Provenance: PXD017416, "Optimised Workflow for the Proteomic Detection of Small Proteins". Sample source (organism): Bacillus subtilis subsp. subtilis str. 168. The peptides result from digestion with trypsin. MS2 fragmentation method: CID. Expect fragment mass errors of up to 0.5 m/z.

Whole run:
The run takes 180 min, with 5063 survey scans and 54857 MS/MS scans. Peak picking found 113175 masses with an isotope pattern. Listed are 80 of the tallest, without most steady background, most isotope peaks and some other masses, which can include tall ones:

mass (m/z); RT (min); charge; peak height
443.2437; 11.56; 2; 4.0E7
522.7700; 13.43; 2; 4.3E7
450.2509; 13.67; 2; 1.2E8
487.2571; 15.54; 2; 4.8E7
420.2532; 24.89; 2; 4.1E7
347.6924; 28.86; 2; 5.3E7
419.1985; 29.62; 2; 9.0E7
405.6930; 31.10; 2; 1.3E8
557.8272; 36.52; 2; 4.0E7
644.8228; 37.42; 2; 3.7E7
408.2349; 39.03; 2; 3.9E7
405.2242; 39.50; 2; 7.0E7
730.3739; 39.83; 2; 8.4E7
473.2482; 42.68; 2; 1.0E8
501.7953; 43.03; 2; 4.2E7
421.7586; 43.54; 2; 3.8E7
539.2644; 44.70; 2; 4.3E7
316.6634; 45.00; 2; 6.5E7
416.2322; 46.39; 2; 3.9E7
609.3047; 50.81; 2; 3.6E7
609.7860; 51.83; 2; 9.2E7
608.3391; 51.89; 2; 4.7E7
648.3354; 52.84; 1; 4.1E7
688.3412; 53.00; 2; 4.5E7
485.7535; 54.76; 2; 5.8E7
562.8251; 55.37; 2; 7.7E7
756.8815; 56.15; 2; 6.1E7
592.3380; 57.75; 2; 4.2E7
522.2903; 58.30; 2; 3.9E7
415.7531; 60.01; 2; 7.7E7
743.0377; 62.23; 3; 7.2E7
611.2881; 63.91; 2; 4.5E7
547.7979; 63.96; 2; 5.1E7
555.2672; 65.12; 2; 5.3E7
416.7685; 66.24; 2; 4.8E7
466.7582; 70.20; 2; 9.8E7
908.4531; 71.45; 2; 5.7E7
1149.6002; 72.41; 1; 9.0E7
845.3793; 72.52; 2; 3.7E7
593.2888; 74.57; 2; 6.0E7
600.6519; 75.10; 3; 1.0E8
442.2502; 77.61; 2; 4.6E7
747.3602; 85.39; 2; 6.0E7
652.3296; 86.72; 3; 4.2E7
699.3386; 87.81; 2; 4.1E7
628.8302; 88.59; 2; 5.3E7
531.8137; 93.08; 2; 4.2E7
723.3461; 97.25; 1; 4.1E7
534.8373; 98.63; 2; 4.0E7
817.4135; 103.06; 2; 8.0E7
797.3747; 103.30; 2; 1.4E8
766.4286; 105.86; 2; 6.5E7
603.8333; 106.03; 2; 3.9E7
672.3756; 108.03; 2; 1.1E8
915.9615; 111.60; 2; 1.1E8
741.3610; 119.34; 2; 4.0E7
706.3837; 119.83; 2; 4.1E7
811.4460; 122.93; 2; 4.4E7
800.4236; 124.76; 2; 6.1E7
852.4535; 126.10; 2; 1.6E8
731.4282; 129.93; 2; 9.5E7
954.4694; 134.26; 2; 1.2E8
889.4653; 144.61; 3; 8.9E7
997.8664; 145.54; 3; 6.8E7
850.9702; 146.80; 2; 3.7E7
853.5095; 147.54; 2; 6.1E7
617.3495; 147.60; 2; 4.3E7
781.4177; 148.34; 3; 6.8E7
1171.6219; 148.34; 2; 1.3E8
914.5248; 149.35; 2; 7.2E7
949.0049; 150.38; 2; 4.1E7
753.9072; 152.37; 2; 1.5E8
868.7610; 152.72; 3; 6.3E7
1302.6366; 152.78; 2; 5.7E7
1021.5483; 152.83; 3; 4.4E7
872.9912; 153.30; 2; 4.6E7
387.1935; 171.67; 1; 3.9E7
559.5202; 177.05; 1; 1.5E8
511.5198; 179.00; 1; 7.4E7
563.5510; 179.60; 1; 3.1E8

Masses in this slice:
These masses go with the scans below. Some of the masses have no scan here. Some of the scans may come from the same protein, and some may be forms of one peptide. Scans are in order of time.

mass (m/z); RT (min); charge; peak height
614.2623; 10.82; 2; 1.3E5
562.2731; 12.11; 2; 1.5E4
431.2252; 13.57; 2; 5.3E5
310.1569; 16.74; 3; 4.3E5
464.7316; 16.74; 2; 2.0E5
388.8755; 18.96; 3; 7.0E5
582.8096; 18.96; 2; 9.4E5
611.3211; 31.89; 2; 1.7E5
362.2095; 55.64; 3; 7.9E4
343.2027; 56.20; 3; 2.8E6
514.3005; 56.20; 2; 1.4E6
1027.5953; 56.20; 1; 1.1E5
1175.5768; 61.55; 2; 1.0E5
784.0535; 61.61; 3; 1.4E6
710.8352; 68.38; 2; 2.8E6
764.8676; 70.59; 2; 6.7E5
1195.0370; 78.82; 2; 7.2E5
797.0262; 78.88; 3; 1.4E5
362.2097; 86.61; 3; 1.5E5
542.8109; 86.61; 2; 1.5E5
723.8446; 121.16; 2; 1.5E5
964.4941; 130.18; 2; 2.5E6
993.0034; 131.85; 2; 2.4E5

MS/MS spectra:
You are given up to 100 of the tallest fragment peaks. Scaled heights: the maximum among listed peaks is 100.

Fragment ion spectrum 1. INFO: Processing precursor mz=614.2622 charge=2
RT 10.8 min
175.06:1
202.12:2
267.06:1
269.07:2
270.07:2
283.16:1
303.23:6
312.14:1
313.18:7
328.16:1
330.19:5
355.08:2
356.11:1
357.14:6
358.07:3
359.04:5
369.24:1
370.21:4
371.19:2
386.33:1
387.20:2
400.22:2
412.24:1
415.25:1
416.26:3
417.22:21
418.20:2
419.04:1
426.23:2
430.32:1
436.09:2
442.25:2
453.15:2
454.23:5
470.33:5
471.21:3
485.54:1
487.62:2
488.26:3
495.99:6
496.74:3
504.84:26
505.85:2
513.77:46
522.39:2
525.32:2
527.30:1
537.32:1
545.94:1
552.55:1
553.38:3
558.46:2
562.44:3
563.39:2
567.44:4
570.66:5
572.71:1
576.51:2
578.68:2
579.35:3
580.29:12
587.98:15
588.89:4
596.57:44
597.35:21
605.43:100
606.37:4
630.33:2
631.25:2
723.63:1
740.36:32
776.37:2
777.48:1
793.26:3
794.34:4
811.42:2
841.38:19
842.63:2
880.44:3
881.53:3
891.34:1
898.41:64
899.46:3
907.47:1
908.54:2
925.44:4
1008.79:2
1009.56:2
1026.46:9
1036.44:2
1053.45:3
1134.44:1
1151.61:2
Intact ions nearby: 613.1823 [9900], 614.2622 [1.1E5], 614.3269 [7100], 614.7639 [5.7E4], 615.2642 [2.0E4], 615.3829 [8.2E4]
Shortlist:
#1 SNQGTC(+57.02)YNQR: 0.99
Peak annotations: 202.12 = b2; 303.23 = y2; 313.18 = b3-17; 330.19 = b3; 370.21 = b4-17; 387.20 = b4; 417.22 = y3; 418.20 = y3+i; 470.33 = b5-18; 488.26 = b5; 504.84 = y8-18^2; 513.77 = y8^2; 580.29 = y4; 605.43 = prec-18^2; 630.33 = b6-18; 631.25 = b6-17; 740.36 = y5; 793.26 = b7-18; 794.34 = b7-17; 811.42 = b7; 841.38 = y6; 880.44 = y7-18; 898.41 = y7; 899.46 = y7+i; 925.44 = b8; 1026.46 = y8; 1053.45 = b9

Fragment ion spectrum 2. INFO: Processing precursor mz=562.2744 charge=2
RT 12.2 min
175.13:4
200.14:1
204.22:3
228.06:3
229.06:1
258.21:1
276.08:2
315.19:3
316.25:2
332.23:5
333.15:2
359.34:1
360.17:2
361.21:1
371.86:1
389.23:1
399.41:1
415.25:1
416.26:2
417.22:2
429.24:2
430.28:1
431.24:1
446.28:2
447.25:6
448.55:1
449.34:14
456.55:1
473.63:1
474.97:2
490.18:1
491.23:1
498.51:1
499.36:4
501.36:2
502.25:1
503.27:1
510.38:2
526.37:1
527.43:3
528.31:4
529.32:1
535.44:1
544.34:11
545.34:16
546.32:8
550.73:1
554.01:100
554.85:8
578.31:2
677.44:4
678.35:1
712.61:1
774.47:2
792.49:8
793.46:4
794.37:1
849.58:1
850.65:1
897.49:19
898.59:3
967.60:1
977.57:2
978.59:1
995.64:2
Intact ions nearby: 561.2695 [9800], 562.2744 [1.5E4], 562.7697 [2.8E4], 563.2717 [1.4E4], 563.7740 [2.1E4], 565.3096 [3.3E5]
Shortlist:
#1 RYEEVDGQK: 0.95
Peak annotations: 315.19 = y3-17; 332.23 = y3; 447.25 = y4; 449.34 = b3; 528.31 = y5-18; 546.32 = y5; 677.44 = b5; 678.35 = b5+i; 792.49 = b6; 793.46 = b6+i

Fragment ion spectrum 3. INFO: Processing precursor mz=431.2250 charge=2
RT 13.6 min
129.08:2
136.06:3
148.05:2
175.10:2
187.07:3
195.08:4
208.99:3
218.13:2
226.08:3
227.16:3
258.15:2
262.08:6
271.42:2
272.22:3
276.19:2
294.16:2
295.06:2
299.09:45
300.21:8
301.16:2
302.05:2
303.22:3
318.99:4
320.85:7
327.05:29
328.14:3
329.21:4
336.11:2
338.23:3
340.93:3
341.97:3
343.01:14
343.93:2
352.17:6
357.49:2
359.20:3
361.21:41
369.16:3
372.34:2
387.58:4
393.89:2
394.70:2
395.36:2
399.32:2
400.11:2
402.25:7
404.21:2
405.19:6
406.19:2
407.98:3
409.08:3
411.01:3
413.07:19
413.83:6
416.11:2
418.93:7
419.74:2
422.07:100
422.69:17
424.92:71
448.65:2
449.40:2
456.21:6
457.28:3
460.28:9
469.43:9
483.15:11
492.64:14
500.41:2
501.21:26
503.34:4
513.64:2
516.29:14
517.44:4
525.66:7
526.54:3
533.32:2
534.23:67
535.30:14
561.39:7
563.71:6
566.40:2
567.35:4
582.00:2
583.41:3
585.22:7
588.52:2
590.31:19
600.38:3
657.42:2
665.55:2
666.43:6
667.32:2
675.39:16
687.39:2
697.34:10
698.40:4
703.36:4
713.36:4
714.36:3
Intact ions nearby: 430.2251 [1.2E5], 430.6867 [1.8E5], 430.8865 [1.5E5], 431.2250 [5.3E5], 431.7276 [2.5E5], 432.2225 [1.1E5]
Shortlist:
#1 GENTVVSR: 0.99
Peak annotations: 175.10 = y1; 187.07 = b2; 262.08 = y2; 361.21 = y3; 402.25 = b4; 422.07 = prec-18^2; 460.28 = y4; 483.15 = b5-18; 501.21 = b5; 561.39 = y5; 600.38 = b6; 675.39 = y6

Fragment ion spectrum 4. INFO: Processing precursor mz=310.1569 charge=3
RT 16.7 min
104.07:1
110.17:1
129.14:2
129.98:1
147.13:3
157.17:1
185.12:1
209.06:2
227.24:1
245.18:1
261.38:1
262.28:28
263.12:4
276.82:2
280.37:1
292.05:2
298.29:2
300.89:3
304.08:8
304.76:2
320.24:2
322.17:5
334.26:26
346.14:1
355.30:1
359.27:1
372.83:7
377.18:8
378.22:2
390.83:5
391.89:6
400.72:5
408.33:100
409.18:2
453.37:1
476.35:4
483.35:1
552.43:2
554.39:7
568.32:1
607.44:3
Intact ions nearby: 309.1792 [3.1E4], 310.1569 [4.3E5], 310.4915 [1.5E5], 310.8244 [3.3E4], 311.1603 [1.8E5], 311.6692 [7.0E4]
Shortlist:
#1 LAHMVDDK: 0.99
Peak annotations: 147.13 = y1; 262.28 = y2; 276.82 = b5^2; 304.08 = y5^2 or b3-18; 322.17 = b3; 334.26 = b6^2; 372.83 = y6^2; 377.18 = y3; 378.22 = y3+i; 391.89 = b7^2; 408.33 = y7^2; 476.35 = y4; 607.44 = y5

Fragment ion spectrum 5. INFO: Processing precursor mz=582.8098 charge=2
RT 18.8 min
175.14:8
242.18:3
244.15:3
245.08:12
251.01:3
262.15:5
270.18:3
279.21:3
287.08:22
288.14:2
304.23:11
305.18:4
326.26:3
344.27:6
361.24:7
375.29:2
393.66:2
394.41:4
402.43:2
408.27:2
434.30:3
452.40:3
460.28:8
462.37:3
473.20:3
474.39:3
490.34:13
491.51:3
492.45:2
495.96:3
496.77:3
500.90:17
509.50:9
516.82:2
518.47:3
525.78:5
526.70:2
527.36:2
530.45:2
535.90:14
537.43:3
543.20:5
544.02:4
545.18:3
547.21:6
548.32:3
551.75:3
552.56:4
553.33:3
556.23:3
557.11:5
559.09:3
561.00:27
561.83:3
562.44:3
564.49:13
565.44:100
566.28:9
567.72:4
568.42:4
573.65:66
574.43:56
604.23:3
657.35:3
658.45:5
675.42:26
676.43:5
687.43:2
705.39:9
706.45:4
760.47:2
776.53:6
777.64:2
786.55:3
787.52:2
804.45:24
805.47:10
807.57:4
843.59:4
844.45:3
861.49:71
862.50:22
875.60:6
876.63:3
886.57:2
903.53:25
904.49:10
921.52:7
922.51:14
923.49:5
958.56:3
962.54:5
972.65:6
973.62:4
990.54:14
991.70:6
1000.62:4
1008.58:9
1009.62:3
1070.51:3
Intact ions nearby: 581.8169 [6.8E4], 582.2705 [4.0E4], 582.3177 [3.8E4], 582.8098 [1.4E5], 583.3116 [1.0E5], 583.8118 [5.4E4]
Against scan 3, the neutral mass is about 303.17 Da heavier. Shared peaks include that scan's y1, y2, y4 and y6. Moved by the same mass: that scan's b2 to 490.34 (b4 here), b4 to 705.39 (b6 here), b6 to 903.53 (b8 here).
Shortlist:
#1 FRGENTVVSR: 0.99
Peak annotations: 175.14 = y1; 244.15 = y2-18; 245.08 = y2-17; 262.15 = y2; 287.08 = b2-17; 304.23 = b2; 460.28 = y4; 462.37 = a4; 473.20 = b4-17; 490.34 = b4; 491.51 = b4+i; 509.50 = y9^2; 573.65 = prec-18^2; 604.23 = b5; 675.42 = y6; 676.43 = y6+i; 687.43 = b6-18; 705.39 = b6; 706.45 = b6+i; 804.45 = y7 or b7; 861.49 = y8; 862.50 = y8+i; 886.57 = b8-17; 903.53 = b8; 904.49 = b8+i; 990.54 = b9; 991.70 = b9+i

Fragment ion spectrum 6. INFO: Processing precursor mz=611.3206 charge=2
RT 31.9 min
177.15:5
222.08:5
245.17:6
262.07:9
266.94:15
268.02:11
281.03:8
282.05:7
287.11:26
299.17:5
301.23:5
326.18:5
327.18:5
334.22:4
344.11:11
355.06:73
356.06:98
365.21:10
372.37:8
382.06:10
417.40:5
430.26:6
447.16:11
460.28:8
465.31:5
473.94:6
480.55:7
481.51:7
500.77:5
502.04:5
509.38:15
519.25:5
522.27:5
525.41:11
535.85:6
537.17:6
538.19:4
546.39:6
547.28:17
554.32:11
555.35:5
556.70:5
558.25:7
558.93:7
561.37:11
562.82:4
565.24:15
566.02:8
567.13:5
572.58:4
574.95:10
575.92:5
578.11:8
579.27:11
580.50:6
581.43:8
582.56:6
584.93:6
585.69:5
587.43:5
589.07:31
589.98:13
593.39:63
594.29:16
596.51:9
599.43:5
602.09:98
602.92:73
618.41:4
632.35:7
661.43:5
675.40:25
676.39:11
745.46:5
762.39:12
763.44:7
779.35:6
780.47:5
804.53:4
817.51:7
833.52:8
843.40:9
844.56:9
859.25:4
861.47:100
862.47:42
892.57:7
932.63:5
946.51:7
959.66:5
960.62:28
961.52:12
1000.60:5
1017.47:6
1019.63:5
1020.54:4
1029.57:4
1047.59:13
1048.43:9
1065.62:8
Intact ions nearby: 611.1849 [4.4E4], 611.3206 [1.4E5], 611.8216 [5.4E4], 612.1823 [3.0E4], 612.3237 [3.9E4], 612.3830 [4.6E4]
Against scan 5, the neutral mass is about 57.02 Da heavier. Shared peaks include scan 5's y2, y4, y6, y8 and y9^2. Moved by the same mass: scan 5's b4 to 547.28, b5 to 661.43, b6 to 762.39, b8 to 960.62, b9 to 1047.59.
Shortlist:
#1 (+57.02)-FRGENTVVSR: 0.80
Peak annotations: 177.15 = a1; 245.17 = y2-17; 262.07 = y2; 344.11 = b2-17; 460.28 = y4; 509.38 = y9^2; 519.25 = a4; 547.28 = b4; 561.37 = y5; 602.09 = prec-18^2; 661.43 = b5; 675.40 = y6; 676.39 = y6+i; 762.39 = b6; 763.44 = b6+i; 804.53 = y7; 843.40 = b7-18; 861.47 = y8; 862.47 = y8+i; 960.62 = b8; 961.52 = b8+i; 1000.60 = y9-17; 1017.47 = y9; 1029.57 = b9-18; 1047.59 = b9; 1048.43 = b9+i

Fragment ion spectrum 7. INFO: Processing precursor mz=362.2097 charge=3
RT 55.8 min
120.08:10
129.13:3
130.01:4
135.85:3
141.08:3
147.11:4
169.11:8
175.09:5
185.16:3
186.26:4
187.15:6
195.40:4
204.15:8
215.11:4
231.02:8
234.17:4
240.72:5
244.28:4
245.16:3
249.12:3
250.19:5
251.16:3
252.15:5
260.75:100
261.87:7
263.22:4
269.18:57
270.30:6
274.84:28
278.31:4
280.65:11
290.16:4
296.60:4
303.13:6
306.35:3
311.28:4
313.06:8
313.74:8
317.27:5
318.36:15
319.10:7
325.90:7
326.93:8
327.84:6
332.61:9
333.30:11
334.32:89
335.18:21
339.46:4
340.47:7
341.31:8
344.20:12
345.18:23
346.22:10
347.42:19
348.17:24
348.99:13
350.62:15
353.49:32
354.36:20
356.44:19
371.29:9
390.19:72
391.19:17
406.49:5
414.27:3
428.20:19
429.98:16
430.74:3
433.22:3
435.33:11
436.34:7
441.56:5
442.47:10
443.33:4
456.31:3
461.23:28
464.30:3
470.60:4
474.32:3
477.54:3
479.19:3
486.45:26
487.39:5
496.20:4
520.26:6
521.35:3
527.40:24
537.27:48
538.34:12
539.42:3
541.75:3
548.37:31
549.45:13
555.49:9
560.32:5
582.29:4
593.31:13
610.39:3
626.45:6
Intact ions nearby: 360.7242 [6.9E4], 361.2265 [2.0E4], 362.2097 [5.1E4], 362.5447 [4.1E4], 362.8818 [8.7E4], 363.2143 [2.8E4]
Shortlist:
#1 LLHAIFGE(+57.02)K: 0.60
#2 LLHAIFGEK(+57.02): 0.15
Same sequence; the site is what is uncertain.
Peak annotations, taking the likeliest candidate: 120.08 = F immonium; 147.11 = y1; 269.18 = y4^2; 274.84 = b5^2; 333.30 = y2; 348.17 = b6^2; 356.44 = prec-18^3; 390.19 = y3; 391.19 = y3+i; 429.98 = y7^2; 435.33 = b4; 486.45 = y8^2; 537.27 = y4; 538.34 = y4+i; 548.37 = b5; 549.45 = b5+i

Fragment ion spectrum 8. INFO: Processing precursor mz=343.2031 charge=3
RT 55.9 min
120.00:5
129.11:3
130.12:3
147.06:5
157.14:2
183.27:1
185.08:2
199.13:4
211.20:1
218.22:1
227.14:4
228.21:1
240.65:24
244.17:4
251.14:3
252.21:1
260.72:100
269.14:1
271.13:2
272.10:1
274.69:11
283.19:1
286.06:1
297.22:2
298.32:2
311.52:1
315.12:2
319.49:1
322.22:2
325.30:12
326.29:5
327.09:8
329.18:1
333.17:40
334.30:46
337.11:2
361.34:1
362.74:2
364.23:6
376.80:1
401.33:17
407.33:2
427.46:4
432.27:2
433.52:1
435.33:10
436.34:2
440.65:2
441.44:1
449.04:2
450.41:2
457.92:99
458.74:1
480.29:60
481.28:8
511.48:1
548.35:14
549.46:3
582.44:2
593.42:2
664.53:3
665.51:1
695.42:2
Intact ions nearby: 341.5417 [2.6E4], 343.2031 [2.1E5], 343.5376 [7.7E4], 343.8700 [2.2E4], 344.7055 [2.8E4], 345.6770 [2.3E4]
Shortlist:
#1 LLHAIFGEK: 0.99
Peak annotations: 120.00 = F immonium; 129.11 = y1-18; 147.06 = y1; 199.13 = a2; 227.14 = b2; 240.65 = y4^2; 274.69 = b5^2; 297.22 = y5^2; 315.12 = y3-18; 333.17 = y3; 364.23 = b3; 401.33 = y7^2; 435.33 = b4; 436.34 = b4+i; 457.92 = y8^2; 480.29 = y4; 481.28 = y4+i; 548.35 = b5; 549.46 = b5+i; 695.42 = b6

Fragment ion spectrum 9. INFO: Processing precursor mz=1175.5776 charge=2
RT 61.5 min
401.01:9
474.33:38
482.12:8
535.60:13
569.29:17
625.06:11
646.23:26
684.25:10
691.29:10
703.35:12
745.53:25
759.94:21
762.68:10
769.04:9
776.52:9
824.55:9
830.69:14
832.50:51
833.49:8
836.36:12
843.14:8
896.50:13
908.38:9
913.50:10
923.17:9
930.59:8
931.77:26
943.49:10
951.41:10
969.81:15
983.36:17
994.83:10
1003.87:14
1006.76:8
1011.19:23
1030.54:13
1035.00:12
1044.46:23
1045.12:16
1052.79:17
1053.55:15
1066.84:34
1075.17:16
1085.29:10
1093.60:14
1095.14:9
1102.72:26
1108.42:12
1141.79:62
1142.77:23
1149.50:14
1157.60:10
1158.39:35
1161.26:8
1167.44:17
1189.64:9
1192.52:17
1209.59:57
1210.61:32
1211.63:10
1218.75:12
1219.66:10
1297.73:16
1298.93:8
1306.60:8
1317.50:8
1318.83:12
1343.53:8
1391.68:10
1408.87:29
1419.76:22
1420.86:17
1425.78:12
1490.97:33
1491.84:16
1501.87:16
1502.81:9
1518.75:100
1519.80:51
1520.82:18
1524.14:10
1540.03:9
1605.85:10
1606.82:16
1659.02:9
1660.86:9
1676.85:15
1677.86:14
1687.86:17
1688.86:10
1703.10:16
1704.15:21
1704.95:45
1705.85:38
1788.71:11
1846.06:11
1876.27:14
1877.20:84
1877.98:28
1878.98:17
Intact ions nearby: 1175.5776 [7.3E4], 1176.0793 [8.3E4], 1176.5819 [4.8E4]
Compared with scan 1, the neutral mass is about 1122.63 Da heavier. Shifted by that mass, divided by the ion's charge: scan 1's y2 to 1425.78 (y13 here), y3 to 1540.03 (y14 here), y4 to 1703.10 (y15 here), y8^2 to 1075.17 (y19^2 here).
Shortlist:
#1 SNQGTC(+57.02)YNQRPIVSVGDEVVK: 0.99
Peak annotations: 474.33 = y4; 745.53 = y7; 832.50 = y8; 833.49 = y8+i; 908.38 = b8-17; 913.50 = y9-18; 931.77 = y9; 1011.19 = y18^2; 1075.17 = y19^2; 1141.79 = y11; 1142.77 = y11+i; 1192.52 = b10-17; 1209.59 = b10; 1210.61 = b10+i; 1297.73 = y12; 1306.60 = b11; 1408.87 = y13-17; 1419.76 = b12; 1420.86 = b12+i; 1425.78 = y13; 1501.87 = b13-17; 1502.81 = b13-17+i; 1518.75 = b13; 1519.80 = b13+i; 1540.03 = y14; 1605.85 = b14; 1687.86 = b15-17; 1688.86 = b15-17+i; 1703.10 = y15; 1704.95 = b15; 1705.85 = b15+i; 1846.06 = y16-17; 1877.20 = b17

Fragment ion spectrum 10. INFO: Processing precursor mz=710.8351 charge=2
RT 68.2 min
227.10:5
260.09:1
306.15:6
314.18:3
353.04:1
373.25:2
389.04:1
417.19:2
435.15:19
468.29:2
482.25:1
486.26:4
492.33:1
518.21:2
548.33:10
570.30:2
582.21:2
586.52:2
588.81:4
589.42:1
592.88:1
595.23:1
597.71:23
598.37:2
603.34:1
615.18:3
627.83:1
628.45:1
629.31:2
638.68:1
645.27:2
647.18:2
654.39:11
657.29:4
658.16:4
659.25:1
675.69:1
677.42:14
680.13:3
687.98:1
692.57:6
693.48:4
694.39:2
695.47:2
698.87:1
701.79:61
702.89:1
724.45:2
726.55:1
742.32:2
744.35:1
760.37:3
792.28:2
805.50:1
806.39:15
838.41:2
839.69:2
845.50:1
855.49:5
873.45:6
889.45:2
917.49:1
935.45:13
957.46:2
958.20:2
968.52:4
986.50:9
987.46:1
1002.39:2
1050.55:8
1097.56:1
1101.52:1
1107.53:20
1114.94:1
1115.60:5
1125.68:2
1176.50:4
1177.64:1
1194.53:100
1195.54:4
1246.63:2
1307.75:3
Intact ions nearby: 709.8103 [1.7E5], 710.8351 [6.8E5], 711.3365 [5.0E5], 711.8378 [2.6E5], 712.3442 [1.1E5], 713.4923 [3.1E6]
Shortlist:
#1 ILSGDEEEIEMR: 0.99
Peak annotations: 227.10 = b2; 306.15 = y2; 314.18 = b3; 435.15 = y3; 486.26 = b5; 548.33 = y4; 588.81 = y10-18^2; 597.71 = y10^2; 615.18 = b6; 645.27 = y11-18^2; 654.39 = y11^2; 677.42 = y5; 701.79 = prec-18^2; 806.39 = y6; 855.49 = b8-18; 873.45 = b8; 935.45 = y7; 968.52 = b9-18; 986.50 = b9; 987.46 = b9+i; 1050.55 = y8; 1107.53 = y9; 1115.60 = b10; 1176.50 = y10-18; 1177.64 = y10-18+i; 1194.53 = y10; 1195.54 = y10+i; 1307.75 = y11

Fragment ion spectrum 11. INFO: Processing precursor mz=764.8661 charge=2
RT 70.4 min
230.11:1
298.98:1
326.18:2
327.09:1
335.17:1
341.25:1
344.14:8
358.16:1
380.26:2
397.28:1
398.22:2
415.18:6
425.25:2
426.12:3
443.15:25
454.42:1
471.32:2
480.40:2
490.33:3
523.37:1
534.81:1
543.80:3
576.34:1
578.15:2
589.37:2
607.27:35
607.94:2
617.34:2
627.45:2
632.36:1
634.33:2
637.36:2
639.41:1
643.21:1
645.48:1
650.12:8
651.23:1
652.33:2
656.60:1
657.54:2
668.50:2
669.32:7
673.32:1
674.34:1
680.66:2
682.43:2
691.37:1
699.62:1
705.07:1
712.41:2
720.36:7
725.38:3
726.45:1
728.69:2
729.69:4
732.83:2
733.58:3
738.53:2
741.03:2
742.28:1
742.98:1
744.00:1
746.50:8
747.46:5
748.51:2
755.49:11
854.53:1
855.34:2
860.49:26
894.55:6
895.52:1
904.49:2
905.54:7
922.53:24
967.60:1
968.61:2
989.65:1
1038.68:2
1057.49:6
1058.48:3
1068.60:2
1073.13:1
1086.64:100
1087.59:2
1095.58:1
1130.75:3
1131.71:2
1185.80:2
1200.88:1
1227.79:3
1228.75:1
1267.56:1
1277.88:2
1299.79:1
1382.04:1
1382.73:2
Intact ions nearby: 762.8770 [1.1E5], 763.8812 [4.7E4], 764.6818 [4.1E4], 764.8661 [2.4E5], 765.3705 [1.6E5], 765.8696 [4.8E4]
Shortlist:
#1 (+57.02)-GDNVPEPGVPESFK: 0.55
#2 GD(+57.02)NVPEPGVPESFK: 0.10
Same sequence; the site is what is uncertain.
Peak annotations, taking the likeliest candidate: 344.14 = b3; 415.18 = a4; 425.25 = b4-18; 426.12 = b4-17; 443.15 = b4; 543.80 = y10^2; 607.27 = y5; 669.32 = b6; 746.50 = y7-17; 747.46 = y7-17+i; 755.49 = prec-18^2; 860.49 = y8; 894.55 = a9; 904.49 = b9-18; 905.54 = b9-17; 922.53 = b9; 1068.60 = y10-18; 1086.64 = y10; 1087.59 = y10+i; 1185.80 = y11; 1382.73 = b13

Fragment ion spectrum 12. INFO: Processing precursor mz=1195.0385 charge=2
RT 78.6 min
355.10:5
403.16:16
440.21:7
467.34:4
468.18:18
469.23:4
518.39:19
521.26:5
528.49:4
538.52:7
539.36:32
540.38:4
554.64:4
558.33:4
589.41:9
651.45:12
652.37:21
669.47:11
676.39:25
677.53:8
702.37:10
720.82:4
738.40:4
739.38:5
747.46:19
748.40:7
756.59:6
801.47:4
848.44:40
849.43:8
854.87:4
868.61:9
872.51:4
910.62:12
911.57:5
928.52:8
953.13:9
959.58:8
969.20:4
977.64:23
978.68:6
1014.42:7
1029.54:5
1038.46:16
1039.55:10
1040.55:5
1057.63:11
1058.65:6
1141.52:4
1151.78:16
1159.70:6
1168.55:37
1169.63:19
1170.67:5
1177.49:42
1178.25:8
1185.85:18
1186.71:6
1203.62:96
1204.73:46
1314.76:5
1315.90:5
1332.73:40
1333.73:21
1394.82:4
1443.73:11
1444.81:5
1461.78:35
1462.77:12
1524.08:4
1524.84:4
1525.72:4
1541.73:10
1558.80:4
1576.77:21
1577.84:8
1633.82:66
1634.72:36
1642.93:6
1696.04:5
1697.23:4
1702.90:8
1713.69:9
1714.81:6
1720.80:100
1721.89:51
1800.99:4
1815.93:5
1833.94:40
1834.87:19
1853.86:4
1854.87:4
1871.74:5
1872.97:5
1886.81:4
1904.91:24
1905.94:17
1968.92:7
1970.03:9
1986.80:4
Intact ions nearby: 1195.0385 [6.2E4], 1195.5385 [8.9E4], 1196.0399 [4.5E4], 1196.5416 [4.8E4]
Shortlist:
#1 QADGLALSGDEEPEETASADVER: 0.99
Peak annotations: 355.10 = b4-17; 403.16 = y3; 467.34 = b5-18; 468.18 = b5-17; 469.23 = b5-17+i; 518.39 = y4; 528.49 = a6; 539.36 = b6-17; 540.38 = b6-17+i; 589.41 = y5; 651.45 = b7-18; 652.37 = b7-17; 669.47 = b7; 676.39 = y6; 677.53 = y6+i; 738.40 = b8-18; 739.38 = b8-17; 747.46 = y7; 748.40 = y7+i; 756.59 = b8; 848.44 = y8; 849.43 = y8+i; 910.62 = b10-18; 928.52 = b10; 953.13 = y18^2; 959.58 = y9-18; 977.64 = y9; 978.68 = y9+i; 1057.63 = b11; 1058.65 = b11+i; 1168.55 = b12-18; 1203.62 = y11; 1204.73 = y11+i; 1314.76 = y12-18; 1315.90 = y12-18+i; 1332.73 = y12; 1333.73 = y12+i; 1394.82 = b14-18; 1443.73 = y13-18; 1444.81 = y13-18+i; 1461.78 = y13; 1462.77 = y13+i; 1541.73 = b15; 1558.80 = y14-18; 1576.77 = y14; 1577.84 = y14+i; 1633.82 = y15; 1634.72 = y15+i; 1642.93 = b16; 1702.90 = y16-18; 1713.69 = b17; 1714.81 = b17+i; 1720.80 = y16; 1721.89 = y16+i; 1800.99 = b18; 1815.93 = y17-18; 1833.94 = y17; 1834.87 = y17+i; 1853.86 = b19-18; 1904.91 = y18; 1905.94 = y18+i; 1968.92 = b20-18; 1970.03 = b20-18+i; 1986.80 = b20

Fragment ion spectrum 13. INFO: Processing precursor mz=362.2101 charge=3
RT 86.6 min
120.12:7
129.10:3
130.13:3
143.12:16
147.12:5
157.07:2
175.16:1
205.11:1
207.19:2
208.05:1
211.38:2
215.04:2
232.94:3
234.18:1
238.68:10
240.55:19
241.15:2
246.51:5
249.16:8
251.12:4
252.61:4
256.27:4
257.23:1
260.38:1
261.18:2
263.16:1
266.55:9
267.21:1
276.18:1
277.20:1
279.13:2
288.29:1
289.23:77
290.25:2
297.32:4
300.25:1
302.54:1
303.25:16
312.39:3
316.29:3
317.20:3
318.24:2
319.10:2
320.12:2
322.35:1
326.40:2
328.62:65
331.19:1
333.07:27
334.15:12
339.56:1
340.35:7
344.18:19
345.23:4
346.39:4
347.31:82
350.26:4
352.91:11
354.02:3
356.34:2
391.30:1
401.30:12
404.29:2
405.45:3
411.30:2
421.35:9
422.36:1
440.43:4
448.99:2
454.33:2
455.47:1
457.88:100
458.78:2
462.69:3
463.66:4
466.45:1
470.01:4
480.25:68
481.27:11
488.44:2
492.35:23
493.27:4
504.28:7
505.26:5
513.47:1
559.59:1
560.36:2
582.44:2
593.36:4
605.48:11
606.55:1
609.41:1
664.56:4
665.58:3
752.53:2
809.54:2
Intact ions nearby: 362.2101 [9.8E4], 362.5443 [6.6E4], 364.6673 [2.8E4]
Compared with scan 8, the neutral mass is about 57.02 Da heavier. Recurring here: scan 8's y1, y4, y4^2, y5^2, y7^2 and y8^2. Shifted by that mass, divided by the ion's charge: that scan's b3 to 421.35, b4 to 492.35, b5 to 605.48, b5^2 to 303.25.
Shortlist:
#1 (+57.02)-LLHAIFGEK: 0.85
Peak annotations: 120.12 = F immonium; 143.12 = a1; 147.12 = y1; 240.55 = y4^2; 256.27 = a2; 297.32 = y5^2; 303.25 = b5^2; 333.07 = y6^2 or y3; 401.30 = y7^2; 405.45 = b7^2; 421.35 = b3; 422.36 = b3+i; 457.88 = y8^2; 470.01 = b8^2; 480.25 = y4; 481.27 = y4+i; 492.35 = b4; 493.27 = b4+i; 593.36 = y5; 605.48 = b5; 606.55 = b5+i; 664.56 = y6; 809.54 = b7

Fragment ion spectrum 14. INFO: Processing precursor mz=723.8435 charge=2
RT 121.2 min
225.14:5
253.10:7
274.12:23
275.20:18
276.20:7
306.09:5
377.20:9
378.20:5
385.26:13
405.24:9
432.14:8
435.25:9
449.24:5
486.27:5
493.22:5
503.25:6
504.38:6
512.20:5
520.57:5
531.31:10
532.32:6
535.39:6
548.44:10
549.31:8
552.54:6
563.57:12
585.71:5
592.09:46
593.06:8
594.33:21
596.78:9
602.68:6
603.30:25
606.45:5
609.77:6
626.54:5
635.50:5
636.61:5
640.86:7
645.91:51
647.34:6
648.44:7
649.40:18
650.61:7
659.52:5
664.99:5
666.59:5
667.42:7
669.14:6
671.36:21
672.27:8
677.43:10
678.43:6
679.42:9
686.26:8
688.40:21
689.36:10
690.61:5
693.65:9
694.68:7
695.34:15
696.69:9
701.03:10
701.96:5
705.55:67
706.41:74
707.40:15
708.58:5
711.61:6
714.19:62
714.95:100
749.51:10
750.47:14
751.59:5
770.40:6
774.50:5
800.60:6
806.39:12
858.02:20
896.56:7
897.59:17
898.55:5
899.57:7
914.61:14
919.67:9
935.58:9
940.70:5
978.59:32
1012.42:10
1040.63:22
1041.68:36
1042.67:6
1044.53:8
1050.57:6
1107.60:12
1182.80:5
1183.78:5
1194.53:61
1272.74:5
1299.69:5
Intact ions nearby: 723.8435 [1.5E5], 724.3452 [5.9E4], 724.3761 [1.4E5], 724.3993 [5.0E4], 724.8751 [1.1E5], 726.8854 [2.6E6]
Compared with scan 10, this peptide measures about 26.02 Da heavier. Recurring here: scan 10's y3, y4, y5, y6, y7, y8, y9 and y10. Shifted by that mass: scan 10's b2 to 253.10, b5 to 512.20, b8 to 899.57, b9 to 1012.42.
Shortlist:
#1 (+26.02)-ILSGDEEEIEMR: 0.80
Peak annotations: 225.14 = a2; 253.10 = b2; 306.09 = y2; 435.25 = y3; 512.20 = b5; 531.31 = y4-17; 548.44 = y4; 677.43 = y5; 678.43 = y5+i; 714.95 = prec-18^2; 770.40 = b7; 806.39 = y6; 899.57 = b8; 935.58 = y7; 1012.42 = b9; 1050.57 = y8; 1107.60 = y9; 1194.53 = y10; 1272.74 = b11

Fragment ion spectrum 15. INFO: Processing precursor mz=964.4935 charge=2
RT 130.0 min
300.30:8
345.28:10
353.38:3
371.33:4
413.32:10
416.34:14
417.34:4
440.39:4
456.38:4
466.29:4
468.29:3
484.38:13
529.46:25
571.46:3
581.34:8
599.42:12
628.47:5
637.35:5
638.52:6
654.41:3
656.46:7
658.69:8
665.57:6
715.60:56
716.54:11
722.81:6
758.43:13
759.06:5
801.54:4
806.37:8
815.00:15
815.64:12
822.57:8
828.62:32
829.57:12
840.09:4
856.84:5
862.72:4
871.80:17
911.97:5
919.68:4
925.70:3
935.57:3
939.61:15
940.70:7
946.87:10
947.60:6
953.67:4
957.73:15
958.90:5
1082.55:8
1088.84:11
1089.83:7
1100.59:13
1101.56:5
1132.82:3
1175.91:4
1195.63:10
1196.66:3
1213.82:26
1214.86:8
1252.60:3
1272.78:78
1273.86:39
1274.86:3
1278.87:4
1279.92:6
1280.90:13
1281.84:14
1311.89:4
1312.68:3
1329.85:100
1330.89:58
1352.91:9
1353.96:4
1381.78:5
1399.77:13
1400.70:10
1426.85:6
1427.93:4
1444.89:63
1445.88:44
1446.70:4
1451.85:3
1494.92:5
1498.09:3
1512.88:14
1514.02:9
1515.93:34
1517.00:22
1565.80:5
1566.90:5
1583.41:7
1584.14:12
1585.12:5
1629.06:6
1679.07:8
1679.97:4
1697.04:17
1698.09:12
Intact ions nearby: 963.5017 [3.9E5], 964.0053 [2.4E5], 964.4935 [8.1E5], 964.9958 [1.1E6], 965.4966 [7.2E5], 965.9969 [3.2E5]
Shortlist:
#1 GEILADGPSMELGELALGR: 0.99
Peak annotations: 300.30 = b3; 345.28 = y3; 413.32 = b4; 416.34 = y4; 417.34 = y4+i; 456.38 = a5; 484.38 = b5; 529.46 = y5; 571.46 = a6; 581.34 = b6-18; 599.42 = b6; 628.47 = a7; 638.52 = b7-18; 656.46 = b7; 658.69 = y6; 665.57 = y13^2; 715.60 = y7; 716.54 = y7+i; 758.43 = y15^2; 815.00 = y16^2; 822.57 = b9-18; 828.62 = y8; 829.57 = y8+i; 871.80 = y17^2; 939.61 = y9-18; 953.67 = b10-18; 957.73 = y9; 958.90 = y9+i; 1082.55 = b11-18; 1088.84 = y10; 1089.83 = y10+i; 1100.59 = b11; 1101.56 = b11+i; 1195.63 = b12-18; 1196.66 = b12-18+i; 1213.82 = b12; 1214.86 = b12+i; 1272.78 = y12; 1273.86 = y12+i; 1311.89 = y13-18; 1329.85 = y13; 1330.89 = y13+i; 1381.78 = b14-18; 1399.77 = b14; 1400.70 = b14+i; 1426.85 = y14-18; 1444.89 = y14; 1445.88 = y14+i; 1494.92 = b15-18; 1512.88 = b15; 1514.02 = b15+i; 1515.93 = y15; 1517.00 = y15+i; 1565.80 = b16-18; 1566.90 = b16-18+i; 1629.06 = y16; 1679.07 = b17-18; 1679.97 = b17-18+i; 1697.04 = b17; 1698.09 = b17+i

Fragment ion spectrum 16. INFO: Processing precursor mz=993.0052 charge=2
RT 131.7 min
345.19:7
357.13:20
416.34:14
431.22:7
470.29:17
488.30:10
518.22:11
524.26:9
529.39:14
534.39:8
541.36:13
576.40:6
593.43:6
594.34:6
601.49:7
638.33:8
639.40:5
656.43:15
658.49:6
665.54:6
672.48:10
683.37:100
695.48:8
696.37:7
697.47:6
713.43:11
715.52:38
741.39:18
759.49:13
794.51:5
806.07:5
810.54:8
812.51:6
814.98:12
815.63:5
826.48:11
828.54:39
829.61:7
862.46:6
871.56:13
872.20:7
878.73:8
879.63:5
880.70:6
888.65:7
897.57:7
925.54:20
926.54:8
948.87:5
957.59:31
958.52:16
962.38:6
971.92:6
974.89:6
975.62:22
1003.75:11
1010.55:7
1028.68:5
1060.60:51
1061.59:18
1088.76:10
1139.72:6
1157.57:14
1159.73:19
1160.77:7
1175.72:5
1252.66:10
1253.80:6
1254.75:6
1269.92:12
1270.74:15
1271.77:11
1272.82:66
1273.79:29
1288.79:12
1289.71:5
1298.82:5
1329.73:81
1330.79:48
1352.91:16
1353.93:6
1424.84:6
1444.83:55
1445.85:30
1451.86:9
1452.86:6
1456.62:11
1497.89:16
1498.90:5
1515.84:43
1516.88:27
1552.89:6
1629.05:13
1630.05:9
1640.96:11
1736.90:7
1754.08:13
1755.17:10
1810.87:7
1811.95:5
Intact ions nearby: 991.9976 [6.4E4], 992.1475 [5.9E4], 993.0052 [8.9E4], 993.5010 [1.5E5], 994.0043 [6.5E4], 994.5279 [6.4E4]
Shortlist:
#1 (+57.02)-GEILADGPSMELGELALGR: 0.45
#2 GE(+57.02)ILADGPSMELGELALGR: 0.20
Same sequence; the site is what is uncertain.
Peak annotations, taking the likeliest candidate: 345.19 = y3; 357.13 = b3; 416.34 = y4; 470.29 = b4; 529.39 = y5; 541.36 = b5; 638.33 = b6-18; 656.43 = b6; 658.49 = y6; 665.54 = y13^2; 695.48 = b7-18; 713.43 = b7; 715.52 = y7; 814.98 = y16^2; 828.54 = y8; 829.61 = y8+i; 871.56 = y17^2; 897.57 = b9; 957.59 = y9; 958.52 = y9+i; 1010.55 = b10-18; 1028.68 = b10; 1088.76 = y10; 1139.72 = b11-18; 1157.57 = b11; 1175.72 = y11; 1252.66 = b12-18; 1253.80 = b12-18+i; 1254.75 = y12-18; 1270.74 = b12; 1271.77 = b12+i; 1272.82 = y12; 1273.79 = y12+i; 1329.73 = y13; 1330.79 = y13+i; 1444.83 = y14; 1445.85 = y14+i; 1456.62 = b14; 1497.89 = y15-18; 1515.84 = y15; 1516.88 = y15+i; 1629.05 = y16; 1630.05 = y16+i; 1640.96 = b16; 1736.90 = b17-17; 1754.08 = b17; 1755.17 = b17+i; 1810.87 = b18; 1811.95 = b18+i

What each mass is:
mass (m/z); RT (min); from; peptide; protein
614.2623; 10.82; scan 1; SNQGTC(+57.02)YNQR; rpoB
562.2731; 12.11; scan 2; RYEEVDGQK; rpoB
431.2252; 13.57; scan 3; GENTVVSR; rpoB
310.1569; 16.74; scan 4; LAHMVDDK; rpoB
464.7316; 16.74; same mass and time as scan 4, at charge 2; LAHMVDDK; rpoB
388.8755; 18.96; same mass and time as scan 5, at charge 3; FRGENTVVSR; rpoB
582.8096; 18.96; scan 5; FRGENTVVSR; rpoB
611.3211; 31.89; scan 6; (+57.02)-FRGENTVVSR (uncertain); rpoB, if the peptide is right
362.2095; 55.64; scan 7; LLHAIFGE(+57.02)K (uncertain); rpoB, if the peptide is right
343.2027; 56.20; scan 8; LLHAIFGEK; rpoB
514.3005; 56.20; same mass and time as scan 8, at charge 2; LLHAIFGEK; rpoB
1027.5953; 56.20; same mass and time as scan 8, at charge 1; LLHAIFGEK; rpoB
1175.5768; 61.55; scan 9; SNQGTC(+57.02)YNQRPIVSVGDEVVK; rpoB
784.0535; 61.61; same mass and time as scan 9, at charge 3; SNQGTC(+57.02)YNQRPIVSVGDEVVK; rpoB
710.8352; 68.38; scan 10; ILSGDEEEIEMR; rpoB
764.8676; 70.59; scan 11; (+57.02)-GDNVPEPGVPESFK (uncertain); rpoB, if the peptide is right
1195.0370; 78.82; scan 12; QADGLALSGDEEPEETASADVER; rpoB
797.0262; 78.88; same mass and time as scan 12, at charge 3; QADGLALSGDEEPEETASADVER; rpoB
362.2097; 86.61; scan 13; (+57.02)-LLHAIFGEK; rpoB
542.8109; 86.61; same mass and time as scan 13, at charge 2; (+57.02)-LLHAIFGEK; rpoB
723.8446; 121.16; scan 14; (+26.02)-ILSGDEEEIEMR (uncertain); rpoB, if the peptide is right
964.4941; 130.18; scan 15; GEILADGPSMELGELALGR; rpoB
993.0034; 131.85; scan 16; (+57.02)-GEILADGPSMELGELALGR (only a guess); rpoB, if the peptide is right

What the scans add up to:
- Scans 1, 2, 3, 4, 5, 8, 9, 10, 12, 13 and 15: 10 peptides of DNA-directed RNA polymerase subunit beta (rpoB, P37870). These scans cover residues 596-605, 694-702, 718-757, 860-868, 1040-1047, 1144-1155 and 1165-1187 of its 1193 residues. Scans 6, 7, 11, 14 and 16 may belong here too.